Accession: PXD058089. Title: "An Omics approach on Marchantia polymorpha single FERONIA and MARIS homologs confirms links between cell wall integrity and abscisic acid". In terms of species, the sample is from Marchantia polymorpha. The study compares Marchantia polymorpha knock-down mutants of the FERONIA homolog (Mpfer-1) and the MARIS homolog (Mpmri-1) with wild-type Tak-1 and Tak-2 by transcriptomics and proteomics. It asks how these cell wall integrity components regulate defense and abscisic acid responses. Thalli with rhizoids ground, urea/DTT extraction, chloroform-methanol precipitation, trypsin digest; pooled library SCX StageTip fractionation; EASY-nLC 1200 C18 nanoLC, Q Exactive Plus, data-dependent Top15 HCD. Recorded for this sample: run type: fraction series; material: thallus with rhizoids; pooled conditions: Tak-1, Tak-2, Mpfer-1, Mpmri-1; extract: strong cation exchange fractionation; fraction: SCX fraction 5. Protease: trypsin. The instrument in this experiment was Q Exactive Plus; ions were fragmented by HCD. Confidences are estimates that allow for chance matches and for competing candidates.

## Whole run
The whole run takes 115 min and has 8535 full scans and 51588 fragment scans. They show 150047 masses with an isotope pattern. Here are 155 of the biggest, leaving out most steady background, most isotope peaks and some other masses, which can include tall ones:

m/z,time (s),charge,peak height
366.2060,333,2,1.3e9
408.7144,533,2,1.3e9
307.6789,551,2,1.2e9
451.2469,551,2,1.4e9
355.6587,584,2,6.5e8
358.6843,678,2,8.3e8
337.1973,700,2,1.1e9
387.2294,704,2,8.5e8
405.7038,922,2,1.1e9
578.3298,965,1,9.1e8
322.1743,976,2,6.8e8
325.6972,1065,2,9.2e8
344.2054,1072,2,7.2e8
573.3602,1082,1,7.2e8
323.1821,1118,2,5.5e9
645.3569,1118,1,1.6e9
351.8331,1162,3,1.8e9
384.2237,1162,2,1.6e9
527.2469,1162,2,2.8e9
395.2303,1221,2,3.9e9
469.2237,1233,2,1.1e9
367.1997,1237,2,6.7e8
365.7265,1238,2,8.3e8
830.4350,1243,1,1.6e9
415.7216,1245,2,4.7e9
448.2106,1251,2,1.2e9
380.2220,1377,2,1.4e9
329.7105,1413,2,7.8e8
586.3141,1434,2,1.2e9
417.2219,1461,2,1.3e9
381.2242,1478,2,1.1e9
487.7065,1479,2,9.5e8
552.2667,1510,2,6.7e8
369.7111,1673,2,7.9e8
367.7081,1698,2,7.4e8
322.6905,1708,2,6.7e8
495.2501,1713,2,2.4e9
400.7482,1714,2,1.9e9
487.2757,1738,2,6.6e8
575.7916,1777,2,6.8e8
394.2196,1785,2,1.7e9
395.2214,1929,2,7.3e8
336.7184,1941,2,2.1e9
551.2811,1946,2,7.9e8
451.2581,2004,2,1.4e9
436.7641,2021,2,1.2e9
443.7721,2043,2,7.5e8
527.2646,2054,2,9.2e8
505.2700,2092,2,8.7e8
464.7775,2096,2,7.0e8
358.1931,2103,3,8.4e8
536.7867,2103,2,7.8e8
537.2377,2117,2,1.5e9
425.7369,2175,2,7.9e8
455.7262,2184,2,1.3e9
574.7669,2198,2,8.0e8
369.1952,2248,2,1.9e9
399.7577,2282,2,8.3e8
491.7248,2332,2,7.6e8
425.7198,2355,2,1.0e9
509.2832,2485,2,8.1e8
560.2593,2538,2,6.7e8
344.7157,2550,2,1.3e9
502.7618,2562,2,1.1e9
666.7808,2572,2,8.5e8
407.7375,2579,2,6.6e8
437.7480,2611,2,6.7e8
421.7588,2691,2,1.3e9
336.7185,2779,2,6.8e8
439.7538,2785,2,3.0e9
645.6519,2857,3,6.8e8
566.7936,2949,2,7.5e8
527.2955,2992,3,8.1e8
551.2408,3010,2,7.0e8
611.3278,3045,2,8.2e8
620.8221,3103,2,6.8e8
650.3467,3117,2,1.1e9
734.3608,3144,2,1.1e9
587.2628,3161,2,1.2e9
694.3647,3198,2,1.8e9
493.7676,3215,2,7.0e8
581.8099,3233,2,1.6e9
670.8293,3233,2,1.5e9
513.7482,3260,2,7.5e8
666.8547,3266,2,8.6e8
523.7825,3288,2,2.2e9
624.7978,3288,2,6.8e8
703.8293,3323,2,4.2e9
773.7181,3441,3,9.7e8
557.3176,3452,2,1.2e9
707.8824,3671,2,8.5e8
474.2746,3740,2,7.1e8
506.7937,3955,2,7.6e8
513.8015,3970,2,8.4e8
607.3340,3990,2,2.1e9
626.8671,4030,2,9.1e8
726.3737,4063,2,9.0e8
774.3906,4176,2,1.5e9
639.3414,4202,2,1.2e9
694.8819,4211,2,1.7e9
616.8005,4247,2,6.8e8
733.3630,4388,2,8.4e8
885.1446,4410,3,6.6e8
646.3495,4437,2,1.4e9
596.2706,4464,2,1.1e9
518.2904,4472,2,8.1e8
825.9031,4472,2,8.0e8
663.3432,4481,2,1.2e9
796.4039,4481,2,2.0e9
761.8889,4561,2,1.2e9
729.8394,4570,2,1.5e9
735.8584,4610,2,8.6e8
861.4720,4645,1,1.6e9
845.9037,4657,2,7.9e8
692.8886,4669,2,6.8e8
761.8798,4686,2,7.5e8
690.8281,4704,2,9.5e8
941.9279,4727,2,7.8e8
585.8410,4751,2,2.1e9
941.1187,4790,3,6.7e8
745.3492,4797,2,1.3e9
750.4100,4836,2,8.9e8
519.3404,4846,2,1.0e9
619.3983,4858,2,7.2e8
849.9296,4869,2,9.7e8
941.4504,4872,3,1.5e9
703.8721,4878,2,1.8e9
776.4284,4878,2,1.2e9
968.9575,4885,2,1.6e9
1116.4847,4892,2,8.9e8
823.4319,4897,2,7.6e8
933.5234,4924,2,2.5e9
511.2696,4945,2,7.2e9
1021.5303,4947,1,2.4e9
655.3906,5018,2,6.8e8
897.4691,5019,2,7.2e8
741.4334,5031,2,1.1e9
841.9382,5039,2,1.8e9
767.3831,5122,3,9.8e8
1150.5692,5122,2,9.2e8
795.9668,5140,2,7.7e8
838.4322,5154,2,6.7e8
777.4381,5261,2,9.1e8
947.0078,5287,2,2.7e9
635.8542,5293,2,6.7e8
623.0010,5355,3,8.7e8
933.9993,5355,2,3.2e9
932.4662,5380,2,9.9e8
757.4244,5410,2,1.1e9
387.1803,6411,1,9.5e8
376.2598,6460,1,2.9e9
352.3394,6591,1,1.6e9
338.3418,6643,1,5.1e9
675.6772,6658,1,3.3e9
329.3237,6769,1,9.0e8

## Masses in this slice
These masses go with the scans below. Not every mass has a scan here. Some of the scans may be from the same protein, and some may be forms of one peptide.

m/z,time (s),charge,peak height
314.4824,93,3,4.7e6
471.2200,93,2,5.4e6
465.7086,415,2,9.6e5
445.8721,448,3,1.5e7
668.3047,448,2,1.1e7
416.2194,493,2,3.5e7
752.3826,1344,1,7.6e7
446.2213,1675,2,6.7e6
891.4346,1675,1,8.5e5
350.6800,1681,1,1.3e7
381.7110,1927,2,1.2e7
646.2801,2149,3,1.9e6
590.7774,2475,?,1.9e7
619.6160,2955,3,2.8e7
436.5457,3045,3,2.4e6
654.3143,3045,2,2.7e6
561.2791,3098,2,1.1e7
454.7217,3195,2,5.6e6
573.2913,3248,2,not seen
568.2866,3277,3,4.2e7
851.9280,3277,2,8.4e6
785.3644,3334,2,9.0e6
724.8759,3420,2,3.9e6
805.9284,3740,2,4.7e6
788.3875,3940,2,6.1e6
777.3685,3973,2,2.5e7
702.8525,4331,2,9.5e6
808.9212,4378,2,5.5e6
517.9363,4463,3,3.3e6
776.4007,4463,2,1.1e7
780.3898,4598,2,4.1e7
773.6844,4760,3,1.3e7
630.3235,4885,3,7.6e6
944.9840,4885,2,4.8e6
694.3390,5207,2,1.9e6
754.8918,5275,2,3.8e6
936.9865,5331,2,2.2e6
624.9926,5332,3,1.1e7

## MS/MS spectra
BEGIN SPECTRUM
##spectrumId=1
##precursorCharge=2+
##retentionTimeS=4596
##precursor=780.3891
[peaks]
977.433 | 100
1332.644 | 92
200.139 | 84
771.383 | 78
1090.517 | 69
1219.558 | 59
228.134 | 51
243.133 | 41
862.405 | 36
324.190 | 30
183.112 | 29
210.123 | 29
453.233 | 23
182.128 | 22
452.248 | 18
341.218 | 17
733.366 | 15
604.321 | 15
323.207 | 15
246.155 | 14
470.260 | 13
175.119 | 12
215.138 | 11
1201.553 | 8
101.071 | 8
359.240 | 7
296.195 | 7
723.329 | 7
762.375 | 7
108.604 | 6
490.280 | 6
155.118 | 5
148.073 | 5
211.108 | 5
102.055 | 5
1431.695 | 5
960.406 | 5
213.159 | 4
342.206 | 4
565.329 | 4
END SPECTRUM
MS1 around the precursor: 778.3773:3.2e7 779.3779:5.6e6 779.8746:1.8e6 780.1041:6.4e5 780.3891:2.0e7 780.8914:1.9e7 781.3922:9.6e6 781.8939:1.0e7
Likeliest peptide: QVLEIDEENMIAR (prob. 0.99)
Annotated peaks:
175.119: y1
246.155: y2
359.240: y3
490.280: y4
604.321: y5
733.366: y6
862.405: y7
977.433: y8
1090.517: y9
1219.558: y10
1332.644: y11
228.134: b2
341.218: b3
470.260: b4
960.406: y8-NH3
210.123: b2-H2O
211.108: b2-NH3
323.207: b3-H2O
324.190: b3-NH3
452.248: b4-H2O
453.233: b4-NH3
565.329: b5-H2O
101.071: a1
200.139: a2
771.383: prec-H2O^2
213.159: internal VL
215.138: internal LE-CO
243.133: internal LE
102.055: immonium E

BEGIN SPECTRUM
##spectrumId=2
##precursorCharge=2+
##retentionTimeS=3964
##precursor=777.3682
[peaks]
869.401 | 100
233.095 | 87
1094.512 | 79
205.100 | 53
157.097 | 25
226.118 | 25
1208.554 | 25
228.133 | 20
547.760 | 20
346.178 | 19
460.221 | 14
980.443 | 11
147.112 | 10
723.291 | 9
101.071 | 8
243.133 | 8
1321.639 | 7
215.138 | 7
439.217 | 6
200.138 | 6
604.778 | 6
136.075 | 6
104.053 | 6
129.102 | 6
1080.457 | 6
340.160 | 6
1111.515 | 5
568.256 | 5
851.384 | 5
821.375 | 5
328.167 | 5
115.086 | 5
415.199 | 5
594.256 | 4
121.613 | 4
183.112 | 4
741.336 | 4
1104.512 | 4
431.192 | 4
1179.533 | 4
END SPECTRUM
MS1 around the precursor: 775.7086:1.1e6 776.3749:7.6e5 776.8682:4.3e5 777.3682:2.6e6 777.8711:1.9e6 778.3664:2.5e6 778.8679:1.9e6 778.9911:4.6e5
Likeliest peptide: TMINPQPGFEYEK (prob. 0.99)
Annotated peaks:
147.112: y1
439.217: y3
568.256: y4
869.401: y7
1094.512: y9
547.760: y9^2
1208.554: y10
604.778: y10^2
1321.639: y11
233.095: b2
346.178: b3
460.221: b4
129.102: y1-H2O
851.384: y7-H2O
328.167: b3-H2O
205.100: a2
200.138: internal IN-CO
226.118: internal PQ
228.133: internal IN
340.160: internal NPQ
431.192: internal PGFE
594.256: internal PGFEY
723.291: internal PGFEYE
101.071: immonium Q
104.053: immonium M
136.075: immonium Y

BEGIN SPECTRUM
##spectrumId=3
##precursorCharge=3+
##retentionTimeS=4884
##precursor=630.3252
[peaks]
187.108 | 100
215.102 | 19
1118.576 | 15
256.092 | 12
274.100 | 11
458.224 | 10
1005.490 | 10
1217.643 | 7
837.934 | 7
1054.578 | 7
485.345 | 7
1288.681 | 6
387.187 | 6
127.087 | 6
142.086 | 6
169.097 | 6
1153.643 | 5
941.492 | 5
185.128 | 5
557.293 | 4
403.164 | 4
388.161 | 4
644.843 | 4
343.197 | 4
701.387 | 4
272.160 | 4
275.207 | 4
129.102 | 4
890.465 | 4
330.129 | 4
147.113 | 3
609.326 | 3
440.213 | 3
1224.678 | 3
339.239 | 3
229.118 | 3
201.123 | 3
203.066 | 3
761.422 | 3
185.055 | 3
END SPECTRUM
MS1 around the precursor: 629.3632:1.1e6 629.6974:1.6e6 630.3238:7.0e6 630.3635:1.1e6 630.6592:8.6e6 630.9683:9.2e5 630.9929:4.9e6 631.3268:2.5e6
Likeliest peptide: DVDSALAVLDEEM(+15.99)PIKK (prob. 0.99)
Annotated peaks:
147.113: y1
275.207: y2
485.345: y4
761.422: y6
890.465: y7
1005.490: y8
1118.576: y9
1217.643: y10
609.326: y10^2
1288.681: y11
644.843: y11^2
701.387: y12^2
837.934: y15^2
215.102: b2
330.129: b3
129.102: y1-H2O
941.492: y8-CH4SO
1054.578: y9-CH4SO
1153.643: y10-CH4SO
1224.678: y11-CH4SO
187.108: a2
185.055: internal DS-H2O
185.128: internal AL
201.123: internal LD-CO
203.066: internal DS
229.118: internal LD
272.160: internal SAL
339.239: internal PIK
343.197: internal SALA
387.187: internal DSAL

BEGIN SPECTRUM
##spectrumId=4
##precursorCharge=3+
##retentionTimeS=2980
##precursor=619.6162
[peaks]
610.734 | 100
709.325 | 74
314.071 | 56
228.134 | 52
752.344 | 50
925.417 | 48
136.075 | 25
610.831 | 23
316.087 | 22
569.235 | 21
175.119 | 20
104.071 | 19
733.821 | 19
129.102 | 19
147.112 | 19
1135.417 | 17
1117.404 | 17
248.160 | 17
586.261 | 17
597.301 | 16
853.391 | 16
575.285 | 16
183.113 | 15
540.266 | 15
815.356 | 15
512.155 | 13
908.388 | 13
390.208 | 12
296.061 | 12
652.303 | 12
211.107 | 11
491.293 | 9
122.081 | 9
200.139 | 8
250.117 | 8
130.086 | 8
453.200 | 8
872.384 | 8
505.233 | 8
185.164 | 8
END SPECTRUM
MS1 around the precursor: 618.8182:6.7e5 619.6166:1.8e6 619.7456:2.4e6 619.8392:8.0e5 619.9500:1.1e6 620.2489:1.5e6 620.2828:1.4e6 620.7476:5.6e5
Likeliest peptide: not identified

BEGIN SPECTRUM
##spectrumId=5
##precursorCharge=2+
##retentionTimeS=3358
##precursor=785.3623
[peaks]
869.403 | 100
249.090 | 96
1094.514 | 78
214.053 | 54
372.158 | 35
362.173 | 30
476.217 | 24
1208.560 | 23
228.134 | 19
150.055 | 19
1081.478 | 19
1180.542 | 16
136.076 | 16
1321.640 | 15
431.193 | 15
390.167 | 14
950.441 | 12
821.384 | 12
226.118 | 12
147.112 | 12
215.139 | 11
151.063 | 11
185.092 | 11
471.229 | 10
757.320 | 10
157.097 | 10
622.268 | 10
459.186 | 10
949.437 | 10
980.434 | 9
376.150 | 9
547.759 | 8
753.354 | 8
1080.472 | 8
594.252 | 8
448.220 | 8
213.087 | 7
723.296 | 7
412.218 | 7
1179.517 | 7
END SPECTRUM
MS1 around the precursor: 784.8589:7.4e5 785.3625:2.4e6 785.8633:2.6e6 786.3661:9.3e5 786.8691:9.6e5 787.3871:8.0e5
Compared with scan 2, the neutral mass is about 15.99 Da heavier. Shared peaks include that scan's y1, y7, y9, y9^2, y10 and y11. Moved by the same mass: that scan's b2 to 249.090, b3 to 362.173, b4 to 476.217.
Likeliest peptide: TM(+15.99)INPQPGFEYEK (prob. 0.90)
Annotated peaks:
147.112: y1
869.403: y7
1094.514: y9
547.759: y9^2
1208.560: y10
1321.640: y11
249.090: b2
362.173: b3
476.217: b4
980.434: y8-NH3
185.092: b2-CH4SO
412.218: b4-CH4SO
459.186: b4-NH3
448.220: a4
226.118: internal PQ
228.134: internal IN
431.193: internal PGFE
594.252: internal PGFEY
723.296: internal PGFEYE
136.076: immonium Y

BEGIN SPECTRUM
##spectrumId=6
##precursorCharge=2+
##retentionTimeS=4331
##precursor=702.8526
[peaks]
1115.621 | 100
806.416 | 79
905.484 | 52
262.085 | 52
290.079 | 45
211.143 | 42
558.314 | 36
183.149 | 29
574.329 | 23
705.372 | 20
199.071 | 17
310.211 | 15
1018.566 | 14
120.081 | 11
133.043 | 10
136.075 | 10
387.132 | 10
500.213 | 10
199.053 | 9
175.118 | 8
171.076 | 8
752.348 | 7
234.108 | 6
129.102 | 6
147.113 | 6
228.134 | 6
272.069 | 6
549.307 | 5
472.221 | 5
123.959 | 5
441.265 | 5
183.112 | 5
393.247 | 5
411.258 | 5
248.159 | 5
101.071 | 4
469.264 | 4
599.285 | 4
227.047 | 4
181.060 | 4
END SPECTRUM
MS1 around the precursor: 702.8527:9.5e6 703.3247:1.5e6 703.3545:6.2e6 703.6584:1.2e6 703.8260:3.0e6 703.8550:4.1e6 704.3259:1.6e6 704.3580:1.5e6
Likeliest peptide: C(+57.02)EPLVTMGQITR (prob. 0.99)
Annotated peaks:
175.118: y1
574.329: y5
705.372: y6
806.416: y7
905.484: y8
1018.566: y9
1115.621: y10
558.314: y10^2
290.079: b2
387.132: b3
500.213: b4
599.285: b5
549.307: y10-H2O^2
272.069: b2-H2O
133.043: a1
262.085: a2
472.221: a4
183.149: internal PL-CO
211.143: internal PL
310.211: internal PLV
411.258: internal PLVT
101.071: immonium Q

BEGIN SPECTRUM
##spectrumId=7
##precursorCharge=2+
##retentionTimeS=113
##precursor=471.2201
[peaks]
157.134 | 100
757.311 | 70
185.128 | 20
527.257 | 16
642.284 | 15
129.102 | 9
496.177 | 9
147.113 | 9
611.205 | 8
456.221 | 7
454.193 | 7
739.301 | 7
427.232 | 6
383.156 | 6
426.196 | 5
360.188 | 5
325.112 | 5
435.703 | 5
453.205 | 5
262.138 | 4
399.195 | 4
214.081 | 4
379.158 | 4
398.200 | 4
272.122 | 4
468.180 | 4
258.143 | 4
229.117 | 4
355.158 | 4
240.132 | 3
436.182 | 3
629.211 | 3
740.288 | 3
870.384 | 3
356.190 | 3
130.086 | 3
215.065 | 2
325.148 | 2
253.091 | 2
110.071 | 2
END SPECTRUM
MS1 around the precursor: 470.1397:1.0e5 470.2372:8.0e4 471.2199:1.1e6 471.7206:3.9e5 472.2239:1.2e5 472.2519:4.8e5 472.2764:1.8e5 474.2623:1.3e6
Likeliest peptide: AIDDAGHDK (prob. 0.99)
Annotated peaks:
147.113: y1
262.138: y2
399.195: y3
456.221: y4
527.257: y5
642.284: y6
757.311: y7
379.158: y7^2
870.384: y8
435.703: y8^2
185.128: b2
129.102: y1-H2O
130.086: y1-NH3
739.301: y7-H2O
740.288: y7-NH3
157.134: a2
229.117: internal ID
253.091: internal HD
110.071: immonium H

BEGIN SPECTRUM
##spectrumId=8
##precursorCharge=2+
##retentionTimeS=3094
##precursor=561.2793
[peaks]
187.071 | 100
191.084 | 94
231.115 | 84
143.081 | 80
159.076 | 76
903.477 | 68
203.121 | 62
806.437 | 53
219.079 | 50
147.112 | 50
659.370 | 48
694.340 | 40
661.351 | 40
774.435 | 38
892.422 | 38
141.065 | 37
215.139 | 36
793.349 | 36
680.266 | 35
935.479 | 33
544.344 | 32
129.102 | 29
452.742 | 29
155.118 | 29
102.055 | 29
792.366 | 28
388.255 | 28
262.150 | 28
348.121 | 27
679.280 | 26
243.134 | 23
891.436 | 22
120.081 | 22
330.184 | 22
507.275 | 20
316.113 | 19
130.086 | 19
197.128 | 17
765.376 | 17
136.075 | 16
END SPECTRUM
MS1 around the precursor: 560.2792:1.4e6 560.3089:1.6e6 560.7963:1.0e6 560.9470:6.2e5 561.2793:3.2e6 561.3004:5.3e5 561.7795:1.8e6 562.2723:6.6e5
Likeliest peptide: GEEFDGVAAVK (prob. 0.99)
Annotated peaks:
147.112: y1
388.255: y4
544.344: y6
659.370: y7
806.437: y8
935.479: y9
187.071: b2
316.113: b3
129.102: y1-H2O
130.086: y1-NH3
159.076: a2
102.055: immonium E
120.081: immonium F

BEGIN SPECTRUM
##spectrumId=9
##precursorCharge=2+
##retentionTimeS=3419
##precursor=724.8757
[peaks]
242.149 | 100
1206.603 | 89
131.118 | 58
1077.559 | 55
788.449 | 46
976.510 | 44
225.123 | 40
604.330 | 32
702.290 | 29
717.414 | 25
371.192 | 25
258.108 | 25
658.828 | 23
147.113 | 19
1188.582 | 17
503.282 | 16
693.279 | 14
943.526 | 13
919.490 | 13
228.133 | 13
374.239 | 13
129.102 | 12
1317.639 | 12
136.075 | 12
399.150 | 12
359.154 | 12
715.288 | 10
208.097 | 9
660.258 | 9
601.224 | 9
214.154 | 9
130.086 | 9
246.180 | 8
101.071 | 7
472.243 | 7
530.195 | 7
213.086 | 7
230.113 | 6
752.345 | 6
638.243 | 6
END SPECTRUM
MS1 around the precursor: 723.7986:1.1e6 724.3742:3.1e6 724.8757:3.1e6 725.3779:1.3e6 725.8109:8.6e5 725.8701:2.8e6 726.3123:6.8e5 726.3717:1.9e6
Likeliest peptide: IQETGMALTEQVK picked at isotope +1 (prob. 0.99)
Annotated peaks:
147.113: y1
246.180: y2
374.239: y3
503.282: y4
604.330: y5
717.414: y6
788.449: y7
919.490: y8
976.510: y9
1077.559: y10
1206.603: y11
242.149: b2
371.192: b3
472.243: b4
129.102: y1-H2O
130.086: y1-NH3
1188.582: y11-H2O
1317.639: y12-NH3
658.828: y12-H2O^2
225.123: b2-NH3
214.154: a2
228.133: internal QV
230.113: internal QE-CO
258.108: internal QE
359.154: internal QET
101.071: immonium Q

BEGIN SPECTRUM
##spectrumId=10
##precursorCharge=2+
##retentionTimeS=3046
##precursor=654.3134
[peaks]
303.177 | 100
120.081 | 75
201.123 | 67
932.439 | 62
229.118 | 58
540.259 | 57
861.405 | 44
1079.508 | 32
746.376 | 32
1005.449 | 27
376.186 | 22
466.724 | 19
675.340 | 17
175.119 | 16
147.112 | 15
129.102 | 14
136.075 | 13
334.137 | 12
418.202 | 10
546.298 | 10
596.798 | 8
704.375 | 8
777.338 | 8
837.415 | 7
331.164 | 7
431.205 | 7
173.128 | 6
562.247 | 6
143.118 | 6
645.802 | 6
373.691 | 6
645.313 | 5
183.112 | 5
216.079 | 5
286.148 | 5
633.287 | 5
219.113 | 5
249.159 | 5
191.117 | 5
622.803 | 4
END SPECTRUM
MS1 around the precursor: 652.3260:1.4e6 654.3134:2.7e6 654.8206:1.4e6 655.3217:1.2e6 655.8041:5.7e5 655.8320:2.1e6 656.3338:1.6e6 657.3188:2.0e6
Likeliest peptide: DLFADAEKDQR (prob. 0.99)
Annotated peaks:
175.119: y1
303.177: y2
418.202: y3
546.298: y4
675.340: y5
746.376: y6
373.691: y6^2
861.405: y7
431.205: y7^2
932.439: y8
466.724: y8^2
1079.508: y9
540.259: y9^2
596.798: y10^2
229.118: b2
376.186: b3
562.247: b5
633.287: b6
1005.449: b9
286.148: y2-NH3
201.123: a2
645.313: prec-H2O^2
645.802: prec-NH3^2
191.117: internal FA-CO
219.113: internal FA
334.137: internal FAD
120.081: immonium F

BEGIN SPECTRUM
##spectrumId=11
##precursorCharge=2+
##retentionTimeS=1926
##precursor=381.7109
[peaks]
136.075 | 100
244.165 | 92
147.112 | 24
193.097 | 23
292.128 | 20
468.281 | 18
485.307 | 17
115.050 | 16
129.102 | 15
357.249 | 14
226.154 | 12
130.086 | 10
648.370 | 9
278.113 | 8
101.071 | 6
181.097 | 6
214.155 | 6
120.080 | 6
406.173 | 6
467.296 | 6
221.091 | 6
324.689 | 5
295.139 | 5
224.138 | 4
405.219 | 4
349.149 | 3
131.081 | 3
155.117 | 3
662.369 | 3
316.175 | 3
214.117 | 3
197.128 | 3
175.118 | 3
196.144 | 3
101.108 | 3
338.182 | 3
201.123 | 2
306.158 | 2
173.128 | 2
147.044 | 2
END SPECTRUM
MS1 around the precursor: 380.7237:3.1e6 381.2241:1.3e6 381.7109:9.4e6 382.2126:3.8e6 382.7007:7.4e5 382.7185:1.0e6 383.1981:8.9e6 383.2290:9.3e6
Likeliest peptide: GGYQIPK (prob. 0.99)
Annotated peaks:
147.112: y1
244.165: y2
357.249: y3
485.307: y4
648.370: y5
324.689: y5^2
115.050: b2
278.113: b3
406.173: b4
129.102: y1-H2O
130.086: y1-NH3
226.154: y2-H2O
467.296: y4-H2O
468.281: y4-NH3
316.175: y5-NH3^2
193.097: internal GY-CO
221.091: internal GY
292.128: internal YQ
349.149: internal GYQ
101.071: immonium Q
101.108: immonium K
136.075: immonium Y

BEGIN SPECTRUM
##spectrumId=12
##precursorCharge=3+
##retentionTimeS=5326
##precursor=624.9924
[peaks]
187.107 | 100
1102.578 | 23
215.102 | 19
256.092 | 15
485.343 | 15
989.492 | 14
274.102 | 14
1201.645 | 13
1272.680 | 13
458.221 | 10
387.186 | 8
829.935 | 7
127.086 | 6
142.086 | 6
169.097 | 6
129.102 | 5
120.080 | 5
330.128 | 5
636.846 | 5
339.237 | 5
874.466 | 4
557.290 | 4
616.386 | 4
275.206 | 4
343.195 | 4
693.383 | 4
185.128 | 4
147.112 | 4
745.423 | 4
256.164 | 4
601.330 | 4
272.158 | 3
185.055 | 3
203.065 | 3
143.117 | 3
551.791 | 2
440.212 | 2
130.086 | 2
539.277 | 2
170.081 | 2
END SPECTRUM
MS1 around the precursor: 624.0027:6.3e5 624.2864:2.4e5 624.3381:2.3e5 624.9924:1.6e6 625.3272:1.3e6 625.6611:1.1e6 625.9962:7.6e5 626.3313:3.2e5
Against scan 3, the neutral mass is about 16.00 Da lighter. Shared peaks include scan 3's b2, b3, y1, y2 and y4. Moved by the same mass: scan 3's y6 to 745.423, y7 to 874.466, y8 to 989.492, y9 to 1102.578, y10 to 1201.645.
Likeliest peptide: DVDSALAVLDEEMPIKK (prob. 0.99)
Annotated peaks:
147.112: y1
275.206: y2
485.343: y4
616.386: y5
745.423: y6
874.466: y7
989.492: y8
1102.578: y9
551.791: y9^2
1201.645: y10
601.330: y10^2
1272.680: y11
636.846: y11^2
693.383: y12^2
829.935: y15^2
215.102: b2
330.128: b3
129.102: y1-H2O
130.086: y1-NH3
187.107: a2
185.055: internal DS-H2O
185.128: internal AL
203.065: internal DS
256.092: internal DSA-H2O
256.164: internal ALA
272.158: internal SAL
274.102: internal DSA
339.237: internal PIK
343.195: internal SALA
387.186: internal DSAL

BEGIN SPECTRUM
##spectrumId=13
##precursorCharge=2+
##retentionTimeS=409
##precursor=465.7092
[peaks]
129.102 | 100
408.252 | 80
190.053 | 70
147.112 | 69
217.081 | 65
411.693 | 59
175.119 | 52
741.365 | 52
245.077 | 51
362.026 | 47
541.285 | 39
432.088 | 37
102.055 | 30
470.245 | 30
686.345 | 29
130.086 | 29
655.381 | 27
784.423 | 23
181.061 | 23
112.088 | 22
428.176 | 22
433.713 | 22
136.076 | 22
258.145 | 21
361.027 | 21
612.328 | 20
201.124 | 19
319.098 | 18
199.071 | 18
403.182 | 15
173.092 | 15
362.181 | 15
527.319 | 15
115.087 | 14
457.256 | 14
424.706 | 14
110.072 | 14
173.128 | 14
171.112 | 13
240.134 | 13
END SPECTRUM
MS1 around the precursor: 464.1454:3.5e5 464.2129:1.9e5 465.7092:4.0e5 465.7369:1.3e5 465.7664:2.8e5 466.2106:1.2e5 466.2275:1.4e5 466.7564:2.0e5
Likeliest peptide: (+42.01)-M(+15.99)EAAGHTR (prob. 0.99)
Annotated peaks:
175.119: y1
470.245: y4
541.285: y5
612.328: y6
741.365: y7
190.053: b1
319.098: b2
362.181: y7-H2O^2
433.713: prec-CH4SO^2
102.055: immonium E
110.072: immonium H
112.088: immonium R-NH3

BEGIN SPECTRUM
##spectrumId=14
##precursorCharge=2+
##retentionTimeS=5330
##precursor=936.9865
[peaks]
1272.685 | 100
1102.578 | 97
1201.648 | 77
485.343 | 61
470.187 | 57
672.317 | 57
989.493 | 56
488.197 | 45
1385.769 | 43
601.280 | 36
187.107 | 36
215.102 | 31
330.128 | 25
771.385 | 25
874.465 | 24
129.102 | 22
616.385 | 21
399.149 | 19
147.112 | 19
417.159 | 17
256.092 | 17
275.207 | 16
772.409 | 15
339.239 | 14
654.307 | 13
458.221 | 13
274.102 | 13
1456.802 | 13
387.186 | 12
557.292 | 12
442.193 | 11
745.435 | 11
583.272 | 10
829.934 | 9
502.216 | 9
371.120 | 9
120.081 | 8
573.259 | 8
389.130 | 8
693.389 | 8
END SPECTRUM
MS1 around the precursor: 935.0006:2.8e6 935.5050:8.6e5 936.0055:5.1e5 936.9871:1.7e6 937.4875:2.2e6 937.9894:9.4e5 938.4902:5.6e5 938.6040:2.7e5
Same neutral mass as scan 12, in a different charge state and at about the same time. The peaks in common include scan 12's y5, y7, y8, y9, y10, y11, y12^2 and y15^2.
Likeliest peptide: DVDSALAVLDEEMPIKK (prob. 0.99)
Annotated peaks:
147.112: y1
275.207: y2
485.343: y4
616.385: y5
874.465: y7
989.493: y8
1102.578: y9
1201.648: y10
1272.685: y11
1385.769: y12
693.389: y12^2
1456.802: y13
829.934: y15^2
215.102: b2
330.128: b3
417.159: b4
488.197: b5
601.280: b6
672.317: b7
771.385: b8
129.102: y1-H2O
399.149: b4-H2O
470.187: b5-H2O
583.272: b6-H2O
654.307: b7-H2O
187.107: a2
256.092: internal DSA-H2O
274.102: internal DSA
339.239: internal PIK
387.186: internal DSAL

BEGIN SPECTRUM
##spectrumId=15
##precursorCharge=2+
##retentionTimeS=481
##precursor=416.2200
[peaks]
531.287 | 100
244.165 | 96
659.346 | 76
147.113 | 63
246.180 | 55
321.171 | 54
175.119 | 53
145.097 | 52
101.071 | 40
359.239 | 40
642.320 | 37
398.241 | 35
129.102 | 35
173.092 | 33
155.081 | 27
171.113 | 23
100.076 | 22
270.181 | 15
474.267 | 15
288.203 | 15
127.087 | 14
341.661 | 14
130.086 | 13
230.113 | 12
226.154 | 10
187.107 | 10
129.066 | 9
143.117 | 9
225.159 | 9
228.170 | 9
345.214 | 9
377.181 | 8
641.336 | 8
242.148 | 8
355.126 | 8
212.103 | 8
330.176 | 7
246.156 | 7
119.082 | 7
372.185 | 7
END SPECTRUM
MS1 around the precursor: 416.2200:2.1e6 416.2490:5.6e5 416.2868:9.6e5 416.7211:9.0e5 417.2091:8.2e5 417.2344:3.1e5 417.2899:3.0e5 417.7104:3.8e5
Likeliest peptide: ATQGDAIR (prob. 0.99)
Annotated peaks:
175.119: y1
288.203: y2
359.239: y3
474.267: y4
531.287: y5
659.346: y6
330.176: y6^2
173.092: b2
641.336: y6-H2O
642.320: y6-NH3
321.171: y6-H2O^2
372.185: y7-NH3^2
155.081: b2-H2O
145.097: a2
212.103: internal TQ-H2O
230.113: internal TQ
101.071: immonium Q

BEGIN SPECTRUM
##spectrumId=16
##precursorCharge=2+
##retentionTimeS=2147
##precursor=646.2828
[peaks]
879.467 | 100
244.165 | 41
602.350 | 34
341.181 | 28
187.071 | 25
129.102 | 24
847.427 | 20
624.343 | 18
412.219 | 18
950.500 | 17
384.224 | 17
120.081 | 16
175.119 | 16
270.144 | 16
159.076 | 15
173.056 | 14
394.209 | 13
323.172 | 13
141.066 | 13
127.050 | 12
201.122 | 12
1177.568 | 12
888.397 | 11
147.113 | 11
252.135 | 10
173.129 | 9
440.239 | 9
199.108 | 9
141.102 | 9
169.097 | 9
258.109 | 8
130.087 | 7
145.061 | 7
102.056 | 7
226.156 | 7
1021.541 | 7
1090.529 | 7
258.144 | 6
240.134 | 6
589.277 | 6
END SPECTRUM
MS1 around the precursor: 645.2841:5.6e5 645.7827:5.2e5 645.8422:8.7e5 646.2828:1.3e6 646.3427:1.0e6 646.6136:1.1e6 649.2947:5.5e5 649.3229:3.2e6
Likeliest peptide: unassigned

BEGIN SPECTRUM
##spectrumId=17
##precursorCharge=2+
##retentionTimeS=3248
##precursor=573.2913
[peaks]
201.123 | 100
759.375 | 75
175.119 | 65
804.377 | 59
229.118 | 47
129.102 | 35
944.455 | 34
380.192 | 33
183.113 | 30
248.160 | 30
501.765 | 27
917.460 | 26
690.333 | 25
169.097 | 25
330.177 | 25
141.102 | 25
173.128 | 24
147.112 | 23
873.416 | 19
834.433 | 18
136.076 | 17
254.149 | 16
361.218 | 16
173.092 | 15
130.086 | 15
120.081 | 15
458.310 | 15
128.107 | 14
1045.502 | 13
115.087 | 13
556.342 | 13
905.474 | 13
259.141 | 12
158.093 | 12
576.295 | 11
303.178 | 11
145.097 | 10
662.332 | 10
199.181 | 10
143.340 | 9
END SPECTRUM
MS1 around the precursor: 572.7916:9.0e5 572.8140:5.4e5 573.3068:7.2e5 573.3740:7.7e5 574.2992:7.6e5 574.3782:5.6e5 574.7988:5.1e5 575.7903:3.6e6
Likeliest peptide: DLLNNC(+57.02)IQR (prob. 0.95)
Annotated peaks:
175.119: y1
303.178: y2
576.295: y4
690.333: y5
804.377: y6
917.460: y7
229.118: b2
158.093: y1-NH3
201.123: a2
Another precursor seems to contribute: VTANPWDVSR, 2+, precursor 572.79. Ions: y3 361.218, y6 759.375, y7 873.416, y8 944.455, y9 1045.502

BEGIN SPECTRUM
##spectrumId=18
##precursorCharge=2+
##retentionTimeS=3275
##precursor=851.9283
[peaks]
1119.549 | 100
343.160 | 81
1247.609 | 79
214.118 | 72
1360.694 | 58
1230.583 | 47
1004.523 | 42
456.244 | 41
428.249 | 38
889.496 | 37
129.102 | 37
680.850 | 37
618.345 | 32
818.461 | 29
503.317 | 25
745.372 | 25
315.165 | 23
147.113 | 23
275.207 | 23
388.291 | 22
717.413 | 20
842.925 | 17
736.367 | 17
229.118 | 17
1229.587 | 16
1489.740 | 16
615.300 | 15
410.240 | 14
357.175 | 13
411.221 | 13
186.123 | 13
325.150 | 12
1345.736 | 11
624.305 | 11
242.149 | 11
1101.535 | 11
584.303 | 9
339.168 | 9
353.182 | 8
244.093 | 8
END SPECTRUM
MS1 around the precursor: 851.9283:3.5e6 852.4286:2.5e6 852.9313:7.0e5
Likeliest peptide: GGVELQDDATVDDLKK (prob. 0.99)
Annotated peaks:
147.113: y1
275.207: y2
388.291: y3
503.317: y4
618.345: y5
717.413: y6
818.461: y7
889.496: y8
1004.523: y9
1119.549: y10
1247.609: y11
624.305: y11^2
1360.694: y12
680.850: y12^2
1489.740: y13
745.372: y13^2
214.118: b3
343.160: b4
456.244: b5
584.303: b6
129.102: y1-H2O
1101.535: y10-H2O
1230.583: y11-NH3
615.300: y11-H2O^2
736.367: y13-H2O^2
325.150: b4-H2O
186.123: a3
315.165: a4
428.249: a5
842.925: prec-H2O^2
229.118: internal VE
242.149: internal LQ
244.093: internal QD
357.175: internal LQD

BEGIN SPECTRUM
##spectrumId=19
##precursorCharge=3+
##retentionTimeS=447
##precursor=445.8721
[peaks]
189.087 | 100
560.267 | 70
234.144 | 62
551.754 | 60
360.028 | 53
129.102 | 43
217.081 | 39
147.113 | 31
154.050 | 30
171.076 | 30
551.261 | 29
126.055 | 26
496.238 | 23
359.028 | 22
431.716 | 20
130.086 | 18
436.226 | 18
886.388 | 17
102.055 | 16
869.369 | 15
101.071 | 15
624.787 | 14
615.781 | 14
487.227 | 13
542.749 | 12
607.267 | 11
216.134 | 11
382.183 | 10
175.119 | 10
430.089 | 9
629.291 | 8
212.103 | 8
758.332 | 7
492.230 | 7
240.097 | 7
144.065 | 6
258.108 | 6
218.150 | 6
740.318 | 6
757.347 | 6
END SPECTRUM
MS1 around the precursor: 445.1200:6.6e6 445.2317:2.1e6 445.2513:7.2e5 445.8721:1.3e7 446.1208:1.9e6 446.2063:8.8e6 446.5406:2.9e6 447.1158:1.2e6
Likeliest peptide: SEQEVRDEESK (prob. 0.99)
Annotated peaks:
147.113: y1
234.144: y2
492.230: y4
382.183: y6^2
431.716: y7^2
496.238: y8^2
560.267: y9^2
624.787: y10^2
217.081: b2
129.102: y1-H2O
130.086: y1-NH3
216.134: y2-H2O
487.227: y8-H2O^2
551.261: y9-H2O^2
551.754: y9-NH3^2
615.781: y10-H2O^2
189.087: a2
240.097: internal EQ-H2O
258.108: internal EQ
101.071: immonium Q
102.055: immonium E

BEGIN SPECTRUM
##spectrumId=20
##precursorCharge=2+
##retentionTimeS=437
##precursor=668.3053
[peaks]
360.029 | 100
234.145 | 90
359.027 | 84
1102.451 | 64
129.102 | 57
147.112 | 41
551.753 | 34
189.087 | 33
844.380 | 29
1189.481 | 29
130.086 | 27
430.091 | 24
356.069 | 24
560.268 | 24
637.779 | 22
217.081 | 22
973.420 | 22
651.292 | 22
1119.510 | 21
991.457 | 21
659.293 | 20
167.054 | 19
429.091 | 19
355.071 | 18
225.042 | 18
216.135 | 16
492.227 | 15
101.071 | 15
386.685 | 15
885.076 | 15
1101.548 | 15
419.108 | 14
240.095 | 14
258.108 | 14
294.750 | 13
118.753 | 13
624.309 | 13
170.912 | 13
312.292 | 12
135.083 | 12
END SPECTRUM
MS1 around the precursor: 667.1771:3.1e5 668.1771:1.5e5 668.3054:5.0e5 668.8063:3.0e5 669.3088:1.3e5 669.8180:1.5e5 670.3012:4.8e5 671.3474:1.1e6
The same neutral mass as scan 19, at another charge and at about the same time. Shared peaks include scan 19's b2, y1, y2, y4 and y9^2.
Likeliest peptide: SEQEVRDEESK (prob. 0.98)
Annotated peaks:
147.112: y1
234.145: y2
492.227: y4
991.457: y8
1119.510: y9
560.268: y9^2
217.081: b2
844.380: b7
973.420: b8
1102.451: b9
1189.481: b10
129.102: y1-H2O
130.086: y1-NH3
216.135: y2-H2O
551.753: y9-NH3^2
189.087: a2
659.293: prec-H2O^2
240.095: internal EQ-H2O
258.108: internal EQ
101.071: immonium Q

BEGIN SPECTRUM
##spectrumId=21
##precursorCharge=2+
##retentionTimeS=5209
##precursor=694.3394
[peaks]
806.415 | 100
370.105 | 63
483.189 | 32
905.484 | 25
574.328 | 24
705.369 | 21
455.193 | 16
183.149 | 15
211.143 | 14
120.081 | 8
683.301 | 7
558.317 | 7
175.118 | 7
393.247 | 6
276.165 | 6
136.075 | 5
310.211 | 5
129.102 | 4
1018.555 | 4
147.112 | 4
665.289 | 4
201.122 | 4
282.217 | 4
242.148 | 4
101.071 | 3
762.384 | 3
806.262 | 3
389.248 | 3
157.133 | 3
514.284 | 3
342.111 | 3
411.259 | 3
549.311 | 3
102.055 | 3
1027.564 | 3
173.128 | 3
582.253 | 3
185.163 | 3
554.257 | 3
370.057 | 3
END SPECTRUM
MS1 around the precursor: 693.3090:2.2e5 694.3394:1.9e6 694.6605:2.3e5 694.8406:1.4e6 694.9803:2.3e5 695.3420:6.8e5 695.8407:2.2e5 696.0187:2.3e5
Against scan 6, the neutral mass is about 17.03 Da lighter. The peaks in common include scan 6's y1, y5, y6, y7, y8, y9 and y10^2. Shifted by that mass: scan 6's b3 to 370.105, b4 to 483.189, b5 to 582.253.
Likeliest peptide: C(+39.99)EPLVTMGQITR (prob. 0.75)
Annotated peaks:
175.118: y1
276.165: y2
389.248: y3
574.328: y5
705.369: y6
806.415: y7
905.484: y8
1018.555: y9
558.317: y10^2
370.105: b3
483.189: b4
582.253: b5
683.301: b6
549.311: y10-H2O^2
665.289: b6-H2O
342.111: a3
455.193: a4
554.257: a5
173.128: internal VT-CO
183.149: internal PL-CO
201.122: internal VT
211.143: internal PL
242.148: internal QI
310.211: internal PLV
411.259: internal PLVT
101.071: immonium Q
102.055: immonium E

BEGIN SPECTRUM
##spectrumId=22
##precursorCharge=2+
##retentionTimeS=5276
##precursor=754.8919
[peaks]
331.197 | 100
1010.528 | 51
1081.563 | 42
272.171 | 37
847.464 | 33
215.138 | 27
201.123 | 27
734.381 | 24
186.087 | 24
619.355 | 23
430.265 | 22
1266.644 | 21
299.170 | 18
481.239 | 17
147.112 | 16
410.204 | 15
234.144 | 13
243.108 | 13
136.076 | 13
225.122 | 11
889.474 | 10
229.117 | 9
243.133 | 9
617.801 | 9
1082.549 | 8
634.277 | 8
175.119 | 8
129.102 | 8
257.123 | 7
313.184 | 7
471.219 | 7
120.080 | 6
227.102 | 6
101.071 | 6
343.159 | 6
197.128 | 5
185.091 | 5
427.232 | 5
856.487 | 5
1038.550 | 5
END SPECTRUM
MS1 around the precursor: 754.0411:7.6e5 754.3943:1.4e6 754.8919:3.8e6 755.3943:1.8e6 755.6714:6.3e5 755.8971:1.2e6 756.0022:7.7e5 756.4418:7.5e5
Likeliest peptide: ELGQAYLDSFIPR (prob. 0.99)
Annotated peaks:
175.119: y1
272.171: y2
619.355: y5
734.381: y6
847.464: y7
1010.528: y8
1081.563: y9
1266.644: y11
243.133: b2
225.122: b2-H2O
410.204: b4-H2O
481.239: b5-H2O
215.138: a2
186.087: internal GQ
201.123: internal LD-CO
229.117: internal LD
257.123: internal GQA
299.170: internal LGQ
101.071: immonium Q
120.080: immonium F
136.076: immonium Y

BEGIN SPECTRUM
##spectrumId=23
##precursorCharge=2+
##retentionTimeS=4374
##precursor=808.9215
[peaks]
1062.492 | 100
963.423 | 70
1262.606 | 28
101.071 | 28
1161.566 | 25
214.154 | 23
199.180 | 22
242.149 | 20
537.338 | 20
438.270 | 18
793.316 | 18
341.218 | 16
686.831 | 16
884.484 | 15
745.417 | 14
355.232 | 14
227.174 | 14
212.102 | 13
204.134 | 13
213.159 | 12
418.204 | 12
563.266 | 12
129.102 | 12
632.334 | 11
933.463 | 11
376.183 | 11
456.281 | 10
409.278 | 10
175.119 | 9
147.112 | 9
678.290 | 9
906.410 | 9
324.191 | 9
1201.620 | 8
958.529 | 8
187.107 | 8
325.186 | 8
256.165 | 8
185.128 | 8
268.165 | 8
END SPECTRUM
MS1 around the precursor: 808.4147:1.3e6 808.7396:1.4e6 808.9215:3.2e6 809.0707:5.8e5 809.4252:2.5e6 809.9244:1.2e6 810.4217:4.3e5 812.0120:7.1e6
Likeliest peptide: LLQTVVGLDDSEEAK (prob. 0.99)
Annotated peaks:
147.112: y1
563.266: y5
678.290: y6
793.316: y7
906.410: y8
963.423: y9
1062.492: y10
1161.566: y11
1262.606: y12
227.174: b2
355.232: b3
456.281: b4
129.102: y1-H2O
686.831: y13-H2O^2
438.270: b4-H2O
537.338: b5-H2O
199.180: a2
214.154: internal LQ-CO
242.149: internal LQ
256.165: internal VVG
101.071: immonium Q

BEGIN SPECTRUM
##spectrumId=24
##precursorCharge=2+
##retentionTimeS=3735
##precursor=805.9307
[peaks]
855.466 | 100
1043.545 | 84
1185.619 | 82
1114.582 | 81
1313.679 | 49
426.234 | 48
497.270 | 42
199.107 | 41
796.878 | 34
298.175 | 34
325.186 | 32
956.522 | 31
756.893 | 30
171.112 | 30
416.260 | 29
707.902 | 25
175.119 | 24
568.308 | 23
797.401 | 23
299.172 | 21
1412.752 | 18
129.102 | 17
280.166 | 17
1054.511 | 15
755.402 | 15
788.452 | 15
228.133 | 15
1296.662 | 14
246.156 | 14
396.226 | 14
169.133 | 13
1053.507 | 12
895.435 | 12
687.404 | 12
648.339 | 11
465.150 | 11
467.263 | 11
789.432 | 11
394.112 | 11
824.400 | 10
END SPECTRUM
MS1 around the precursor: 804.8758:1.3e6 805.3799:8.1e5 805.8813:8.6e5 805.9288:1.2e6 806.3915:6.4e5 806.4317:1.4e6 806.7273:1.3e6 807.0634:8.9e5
Likeliest peptide: TPVQAASTPNLDAVAR (prob. 0.99)
Annotated peaks:
175.119: y1
246.156: y2
416.260: y4
855.466: y8
956.522: y9
1043.545: y10
1114.582: y11
1185.619: y12
1313.679: y13
1412.752: y14
755.402: y15^2
199.107: b2
298.175: b3
426.234: b4
497.270: b5
568.308: b6
1296.662: y13-NH3
648.339: y13-H2O^2
280.166: b3-H2O
171.112: a2
228.133: internal VQ
299.172: internal VQA
325.186: internal PVQ
396.226: internal PVQA
467.263: internal PVQAA

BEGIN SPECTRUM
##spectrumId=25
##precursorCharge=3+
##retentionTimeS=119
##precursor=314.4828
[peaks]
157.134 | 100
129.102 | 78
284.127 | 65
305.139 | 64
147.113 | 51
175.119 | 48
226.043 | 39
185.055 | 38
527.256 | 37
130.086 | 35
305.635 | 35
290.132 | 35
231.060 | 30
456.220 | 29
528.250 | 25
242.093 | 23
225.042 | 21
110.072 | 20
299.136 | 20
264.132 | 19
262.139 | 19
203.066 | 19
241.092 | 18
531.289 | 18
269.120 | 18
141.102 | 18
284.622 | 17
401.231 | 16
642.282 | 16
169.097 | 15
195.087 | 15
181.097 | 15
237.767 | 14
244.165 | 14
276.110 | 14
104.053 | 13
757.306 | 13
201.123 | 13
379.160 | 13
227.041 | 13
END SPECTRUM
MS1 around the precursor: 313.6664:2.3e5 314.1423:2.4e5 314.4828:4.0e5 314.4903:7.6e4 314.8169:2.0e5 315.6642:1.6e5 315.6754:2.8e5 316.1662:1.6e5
The same neutral mass as scan 7, at another charge and at about the same time. The peaks in common include scan 7's y1, y2, y4, y5, y6, y7 and y7^2.
Likeliest peptide: AIDDAGHDK (prob. 0.99)
Annotated peaks:
147.113: y1
262.139: y2
456.220: y4
527.256: y5
264.132: y5^2
642.282: y6
757.306: y7
379.160: y7^2
129.102: y1-H2O
130.086: y1-NH3
157.134: a2
110.072: immonium H

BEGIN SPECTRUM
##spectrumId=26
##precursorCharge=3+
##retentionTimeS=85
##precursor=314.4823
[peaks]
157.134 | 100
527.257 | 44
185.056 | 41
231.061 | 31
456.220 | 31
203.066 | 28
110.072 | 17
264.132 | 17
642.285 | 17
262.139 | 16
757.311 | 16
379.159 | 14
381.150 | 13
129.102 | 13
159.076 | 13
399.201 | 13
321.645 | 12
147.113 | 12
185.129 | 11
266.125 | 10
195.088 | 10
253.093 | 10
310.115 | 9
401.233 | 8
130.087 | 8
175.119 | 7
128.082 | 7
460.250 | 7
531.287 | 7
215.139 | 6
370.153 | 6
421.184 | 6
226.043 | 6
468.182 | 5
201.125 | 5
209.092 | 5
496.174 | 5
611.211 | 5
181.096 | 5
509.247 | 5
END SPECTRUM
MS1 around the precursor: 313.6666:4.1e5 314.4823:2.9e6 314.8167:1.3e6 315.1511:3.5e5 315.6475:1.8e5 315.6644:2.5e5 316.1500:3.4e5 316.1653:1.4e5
Same neutral mass as scan 7, in a different charge state and at about the same time. The peaks in common include scan 7's y1, y2, y3, y4, y5, y6, y7 and y7^2.
Likeliest peptide: AIDDAGHDK (prob. 0.99)
Annotated peaks:
147.113: y1
262.139: y2
399.201: y3
456.220: y4
527.257: y5
264.132: y5^2
642.285: y6
321.645: y6^2
757.311: y7
379.159: y7^2
185.129: b2
129.102: y1-H2O
130.087: y1-NH3
509.247: y5-H2O
370.153: y7-H2O^2
157.134: a2
195.088: internal GH
203.066: internal DD-CO
231.061: internal DD
253.093: internal HD
266.125: internal AGH
310.115: internal GHD
381.150: internal DAGH
110.072: immonium H

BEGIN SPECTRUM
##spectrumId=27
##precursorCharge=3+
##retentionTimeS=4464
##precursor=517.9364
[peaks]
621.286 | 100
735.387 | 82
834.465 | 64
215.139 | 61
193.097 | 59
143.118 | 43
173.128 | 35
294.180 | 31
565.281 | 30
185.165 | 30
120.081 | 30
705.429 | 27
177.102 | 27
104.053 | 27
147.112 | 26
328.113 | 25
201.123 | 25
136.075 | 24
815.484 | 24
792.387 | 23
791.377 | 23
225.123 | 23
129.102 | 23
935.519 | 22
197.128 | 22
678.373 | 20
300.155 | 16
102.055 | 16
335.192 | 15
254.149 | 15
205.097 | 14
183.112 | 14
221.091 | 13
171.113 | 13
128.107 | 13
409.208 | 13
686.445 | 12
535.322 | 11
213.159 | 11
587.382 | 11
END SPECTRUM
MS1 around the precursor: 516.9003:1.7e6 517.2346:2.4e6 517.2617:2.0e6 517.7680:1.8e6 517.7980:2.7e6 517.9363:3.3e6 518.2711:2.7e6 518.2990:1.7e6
Likeliest peptide: IVSAESMVGLTESTK (prob. 0.99)
Annotated peaks:
147.112: y1
335.192: y3
565.281: y5
735.387: y7
213.159: b2
129.102: y1-H2O
185.165: a2
102.055: immonium E
104.053: immonium M
Another precursor seems to contribute: VTEGLFGLAK, 2+, precursor 517.80. Ions: b2 201.123, y5 535.322, y7 705.429, y8 834.465, y9 935.519

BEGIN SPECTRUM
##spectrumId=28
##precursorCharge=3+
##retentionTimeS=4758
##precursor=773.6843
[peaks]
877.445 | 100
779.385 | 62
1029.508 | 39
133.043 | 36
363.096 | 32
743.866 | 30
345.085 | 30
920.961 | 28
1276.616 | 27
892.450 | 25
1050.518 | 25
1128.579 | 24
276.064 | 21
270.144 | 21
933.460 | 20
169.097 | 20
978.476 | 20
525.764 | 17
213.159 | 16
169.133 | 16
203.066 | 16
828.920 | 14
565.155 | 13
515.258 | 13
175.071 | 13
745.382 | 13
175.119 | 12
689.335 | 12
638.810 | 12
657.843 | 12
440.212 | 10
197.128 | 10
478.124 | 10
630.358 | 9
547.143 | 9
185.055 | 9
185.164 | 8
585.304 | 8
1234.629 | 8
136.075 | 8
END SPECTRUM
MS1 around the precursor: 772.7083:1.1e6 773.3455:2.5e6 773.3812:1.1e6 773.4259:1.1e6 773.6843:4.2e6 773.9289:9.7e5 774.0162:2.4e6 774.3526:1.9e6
Likeliest peptide: DSC(+57.02)DSPVAGDSVVHFDEIAAAR picked at isotope +1 (prob. 0.99)
Annotated peaks:
175.119: y1
630.358: y6
745.382: y7
892.450: y8
1029.508: y9
515.258: y9^2
1128.579: y10
657.843: y12^2
743.866: y14^2
779.385: y15^2
828.920: y16^2
877.445: y17^2
920.961: y18^2
978.476: y19^2
203.066: b2
363.096: b3
478.124: b4
565.155: b5
185.055: b2-H2O
345.085: b3-H2O
547.143: b5-H2O
175.071: a2
169.133: internal PV-CO
197.128: internal PV
276.064: internal C(+57.02)D
440.212: internal PVAGD
133.043: immonium C(cam)

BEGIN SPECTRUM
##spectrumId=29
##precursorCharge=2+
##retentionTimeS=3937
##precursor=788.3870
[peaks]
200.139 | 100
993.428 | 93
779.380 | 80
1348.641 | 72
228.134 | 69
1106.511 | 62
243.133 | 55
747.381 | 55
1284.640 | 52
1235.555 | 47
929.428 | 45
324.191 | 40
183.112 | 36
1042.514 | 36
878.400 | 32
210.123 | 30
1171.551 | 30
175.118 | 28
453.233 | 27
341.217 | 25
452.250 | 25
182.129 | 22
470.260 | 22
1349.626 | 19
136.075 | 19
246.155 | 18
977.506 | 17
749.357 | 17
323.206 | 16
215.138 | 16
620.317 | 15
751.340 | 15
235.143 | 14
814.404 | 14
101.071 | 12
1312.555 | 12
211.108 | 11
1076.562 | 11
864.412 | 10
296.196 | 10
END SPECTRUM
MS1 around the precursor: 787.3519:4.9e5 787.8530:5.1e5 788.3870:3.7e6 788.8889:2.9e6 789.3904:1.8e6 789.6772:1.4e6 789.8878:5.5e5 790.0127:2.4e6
Compared with scan 1, the neutral mass is about 16.00 Da heavier. Recurring here: that scan's b2, b3, b4, y1 and y2. Moved by the same mass: scan 1's y5 to 620.317, y6 to 749.357, y7 to 878.400, y8 to 993.428, y9 to 1106.511.
Likeliest peptide: QVLEIDEENM(+15.99)IAR (prob. 0.99)
Annotated peaks:
175.118: y1
246.155: y2
620.317: y5
749.357: y6
878.400: y7
993.428: y8
1106.511: y9
1235.555: y10
1348.641: y11
228.134: b2
341.217: b3
470.260: b4
814.404: y7-CH4SO
929.428: y8-CH4SO
1042.514: y9-CH4SO
1171.551: y10-CH4SO
1284.640: y11-CH4SO
210.123: b2-H2O
211.108: b2-NH3
323.206: b3-H2O
324.191: b3-NH3
452.250: b4-H2O
453.233: b4-NH3
101.071: a1
200.139: a2
779.380: prec-H2O^2
215.138: internal LE-CO
243.133: internal LE

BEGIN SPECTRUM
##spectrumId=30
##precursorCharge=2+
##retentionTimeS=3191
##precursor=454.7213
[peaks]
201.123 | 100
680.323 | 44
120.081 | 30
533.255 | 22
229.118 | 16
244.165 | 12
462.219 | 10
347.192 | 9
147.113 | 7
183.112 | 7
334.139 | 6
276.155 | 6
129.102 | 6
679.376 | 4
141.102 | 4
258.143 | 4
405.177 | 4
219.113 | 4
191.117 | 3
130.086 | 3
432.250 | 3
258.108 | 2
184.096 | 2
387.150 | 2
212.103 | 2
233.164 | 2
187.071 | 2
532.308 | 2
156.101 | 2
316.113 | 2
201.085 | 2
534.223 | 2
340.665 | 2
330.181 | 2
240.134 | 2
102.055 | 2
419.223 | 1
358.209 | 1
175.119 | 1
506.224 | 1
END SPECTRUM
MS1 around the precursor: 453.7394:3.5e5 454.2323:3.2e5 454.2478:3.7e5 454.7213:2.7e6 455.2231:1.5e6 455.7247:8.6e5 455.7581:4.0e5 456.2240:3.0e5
Relative to scan 10, the neutral mass is about 399.18 Da lighter. The peaks in common include scan 10's b2. Shifted by that mass: that scan's y4 to 147.113 (y1 here), y5 to 276.155 (y2 here), y6 to 347.192 (y3 here), y7 to 462.219 (y4 here), y8 to 533.255 (y5 here).
Likeliest peptide: DLFADAEK (prob. 0.99)
Annotated peaks:
147.113: y1
276.155: y2
347.192: y3
462.219: y4
533.255: y5
680.323: y6
340.665: y6^2
229.118: b2
129.102: y1-H2O
130.086: y1-NH3
258.143: y2-H2O
201.123: a2
187.071: internal AD
191.117: internal FA-CO
201.085: internal AE
219.113: internal FA
258.108: internal ADA
316.113: internal DAE
334.139: internal FAD
387.150: internal ADAE
405.177: internal FADA
102.055: immonium E
120.081: immonium F

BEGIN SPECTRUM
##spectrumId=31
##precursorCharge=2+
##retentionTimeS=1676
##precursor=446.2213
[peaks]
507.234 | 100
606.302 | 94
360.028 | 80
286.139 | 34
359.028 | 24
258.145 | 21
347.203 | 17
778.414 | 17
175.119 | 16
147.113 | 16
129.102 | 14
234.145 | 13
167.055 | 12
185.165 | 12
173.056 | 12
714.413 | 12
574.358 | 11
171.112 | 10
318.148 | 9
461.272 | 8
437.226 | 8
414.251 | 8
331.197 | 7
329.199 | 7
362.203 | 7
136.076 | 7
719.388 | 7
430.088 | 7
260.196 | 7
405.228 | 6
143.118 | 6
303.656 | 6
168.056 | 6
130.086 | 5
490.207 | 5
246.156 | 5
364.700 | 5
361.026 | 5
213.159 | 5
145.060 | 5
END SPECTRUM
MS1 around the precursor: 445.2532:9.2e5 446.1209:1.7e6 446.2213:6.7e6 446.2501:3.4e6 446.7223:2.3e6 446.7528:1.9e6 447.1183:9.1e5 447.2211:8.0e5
Likeliest peptide: DGLVC(+57.02)TAR (prob. 0.99)
Annotated peaks:
175.119: y1
246.156: y2
347.203: y3
507.234: y4
606.302: y5
303.656: y5^2
719.388: y6
173.056: b2
286.139: b3
490.207: y4-NH3
145.060: a2
258.145: a3
143.118: internal GL-CO
171.112: internal GL
185.165: internal LV-CO
213.159: internal LV

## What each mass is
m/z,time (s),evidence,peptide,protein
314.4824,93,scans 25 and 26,AIDDAGHDK,Metalloenzyme domain-containing protein (A0A176WDI9)
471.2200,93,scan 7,AIDDAGHDK,Metalloenzyme domain-containing protein (A0A176WDI9)
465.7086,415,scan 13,(+42.01)-M(+15.99)EAAGHTR,MED10
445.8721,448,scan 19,SEQEVRDEESK,Delta(24)-sterol reductase (A0A176VRE0)
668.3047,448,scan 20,SEQEVRDEESK,Delta(24)-sterol reductase (A0A176VRE0)
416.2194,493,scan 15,ATQGDAIR,Delta(24)-sterol reductase (A0A176VRE0)
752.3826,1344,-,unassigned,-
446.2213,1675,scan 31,DGLVC(+57.02)TAR,Delta(24)-sterol reductase (A0A176VRE0)
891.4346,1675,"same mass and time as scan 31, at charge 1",DGLVC(+57.02)TAR,Delta(24)-sterol reductase (A0A176VRE0)
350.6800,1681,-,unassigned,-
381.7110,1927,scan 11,GGYQIPK,3-oxo-5-alpha-steroid 4-dehydrogenase C-terminal domain-containing protein (A0AAF6ARH1)
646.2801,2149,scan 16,unassigned,-
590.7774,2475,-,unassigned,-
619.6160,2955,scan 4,unassigned,-
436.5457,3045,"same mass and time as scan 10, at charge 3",DLFADAEKDQR,Vesicle-fusing ATPase (A0AAF6BM07)
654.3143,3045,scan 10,DLFADAEKDQR,Vesicle-fusing ATPase (A0AAF6BM07)
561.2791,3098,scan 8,GEEFDGVAAVK,Delta(24)-sterol reductase (A0A176VRE0)
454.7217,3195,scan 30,DLFADAEK,Vesicle-fusing ATPase (A0AAF6BM07)
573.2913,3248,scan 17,DLLNNC(+57.02)IQR,MED10
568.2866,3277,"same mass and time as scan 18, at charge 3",GGVELQDDATVDDLKK,3-oxo-5-alpha-steroid 4-dehydrogenase C-terminal domain-containing protein (A0AAF6ARH1)
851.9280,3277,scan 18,GGVELQDDATVDDLKK,3-oxo-5-alpha-steroid 4-dehydrogenase C-terminal domain-containing protein (A0AAF6ARH1)
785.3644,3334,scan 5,TM(+15.99)INPQPGFEYEK,Delta(24)-sterol reductase (A0A176VRE0)
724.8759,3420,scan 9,IQETGMALTEQVK picked at isotope +1,Vesicle-fusing ATPase (A0AAF6BM07)
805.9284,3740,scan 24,TPVQAASTPNLDAVAR,Metalloenzyme domain-containing protein (A0A176WDI9)
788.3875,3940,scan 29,QVLEIDEENM(+15.99)IAR,Delta(24)-sterol reductase (A0A176VRE0)
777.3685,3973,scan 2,TMINPQPGFEYEK,Delta(24)-sterol reductase (A0A176VRE0)
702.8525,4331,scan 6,C(+57.02)EPLVTMGQITR,Delta(24)-sterol reductase (A0A176VRE0)
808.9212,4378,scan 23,LLQTVVGLDDSEEAK,Metalloenzyme domain-containing protein (A0A176WDI9)
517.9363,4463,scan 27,IVSAESMVGLTESTK,Vesicle-fusing ATPase (A0AAF6BM07)
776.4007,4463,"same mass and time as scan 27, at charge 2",IVSAESMVGLTESTK,Vesicle-fusing ATPase (A0AAF6BM07)
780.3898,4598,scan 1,QVLEIDEENMIAR,Delta(24)-sterol reductase (A0A176VRE0)
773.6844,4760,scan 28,DSC(+57.02)DSPVAGDSVVHFDEIAAAR picked at isotope +1,Metalloenzyme domain-containing protein (A0A176WDI9)
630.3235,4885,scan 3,DVDSALAVLDEEM(+15.99)PIKK,Vesicle-fusing ATPase (A0AAF6BM07)
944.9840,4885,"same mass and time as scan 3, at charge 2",DVDSALAVLDEEM(+15.99)PIKK,Vesicle-fusing ATPase (A0AAF6BM07)
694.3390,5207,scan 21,C(+39.99)EPLVTMGQITR (uncertain),"Delta(24)-sterol reductase (A0A176VRE0), if the peptide is right"
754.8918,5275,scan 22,ELGQAYLDSFIPR,Delta(24)-sterol reductase (A0A176VRE0)
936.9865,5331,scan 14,DVDSALAVLDEEMPIKK,Vesicle-fusing ATPase (A0AAF6BM07)
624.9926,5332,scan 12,DVDSALAVLDEEMPIKK,Vesicle-fusing ATPase (A0AAF6BM07)

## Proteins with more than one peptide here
- Scans 1, 2, 5, 6, 8, 15, 19, 20, 22, 29 and 31: 8 peptides of Delta(24)-sterol reductase (AXG93_3544s1030, A0A176VRE0). These scans cover residues 81-88, 116-140, 248-260, 378-385, 434-446, 472-482 and 543-553 of its 568 residues. Scan 21 may belong here too.
- Scans 3, 9, 10, 12, 14, 27 and 30: 5 peptides of Vesicle-fusing ATPase (Mp_6g00330, A0AAF6BM07). These scans cover residues 331-341, 541-553, 591-605 and 713-729 of its 770 residues.
- Scans 7, 23, 24, 25, 26 and 28: 4 peptides of Metalloenzyme domain-containing protein (AXG93_1629s1050, A0A176WDI9). These scans cover residues 35-50, 187-201, 407-415 and 524-545 of its 568 residues.
- Scans 11 and 18: 2 peptides of 3-oxo-5-alpha-steroid 4-dehydrogenase C-terminal domain-containing protein (Mp_1g18200, A0AAF6ARH1). These scans cover residues 16-31 and 225-231 of its 308 residues.
- Scans 13 and 17: 2 peptides of Mediator of RNA polymerase II transcription subunit 10 (MED10, A0A176W1T4). These scans cover residues 1-8 and 93-101 of its 169 residues.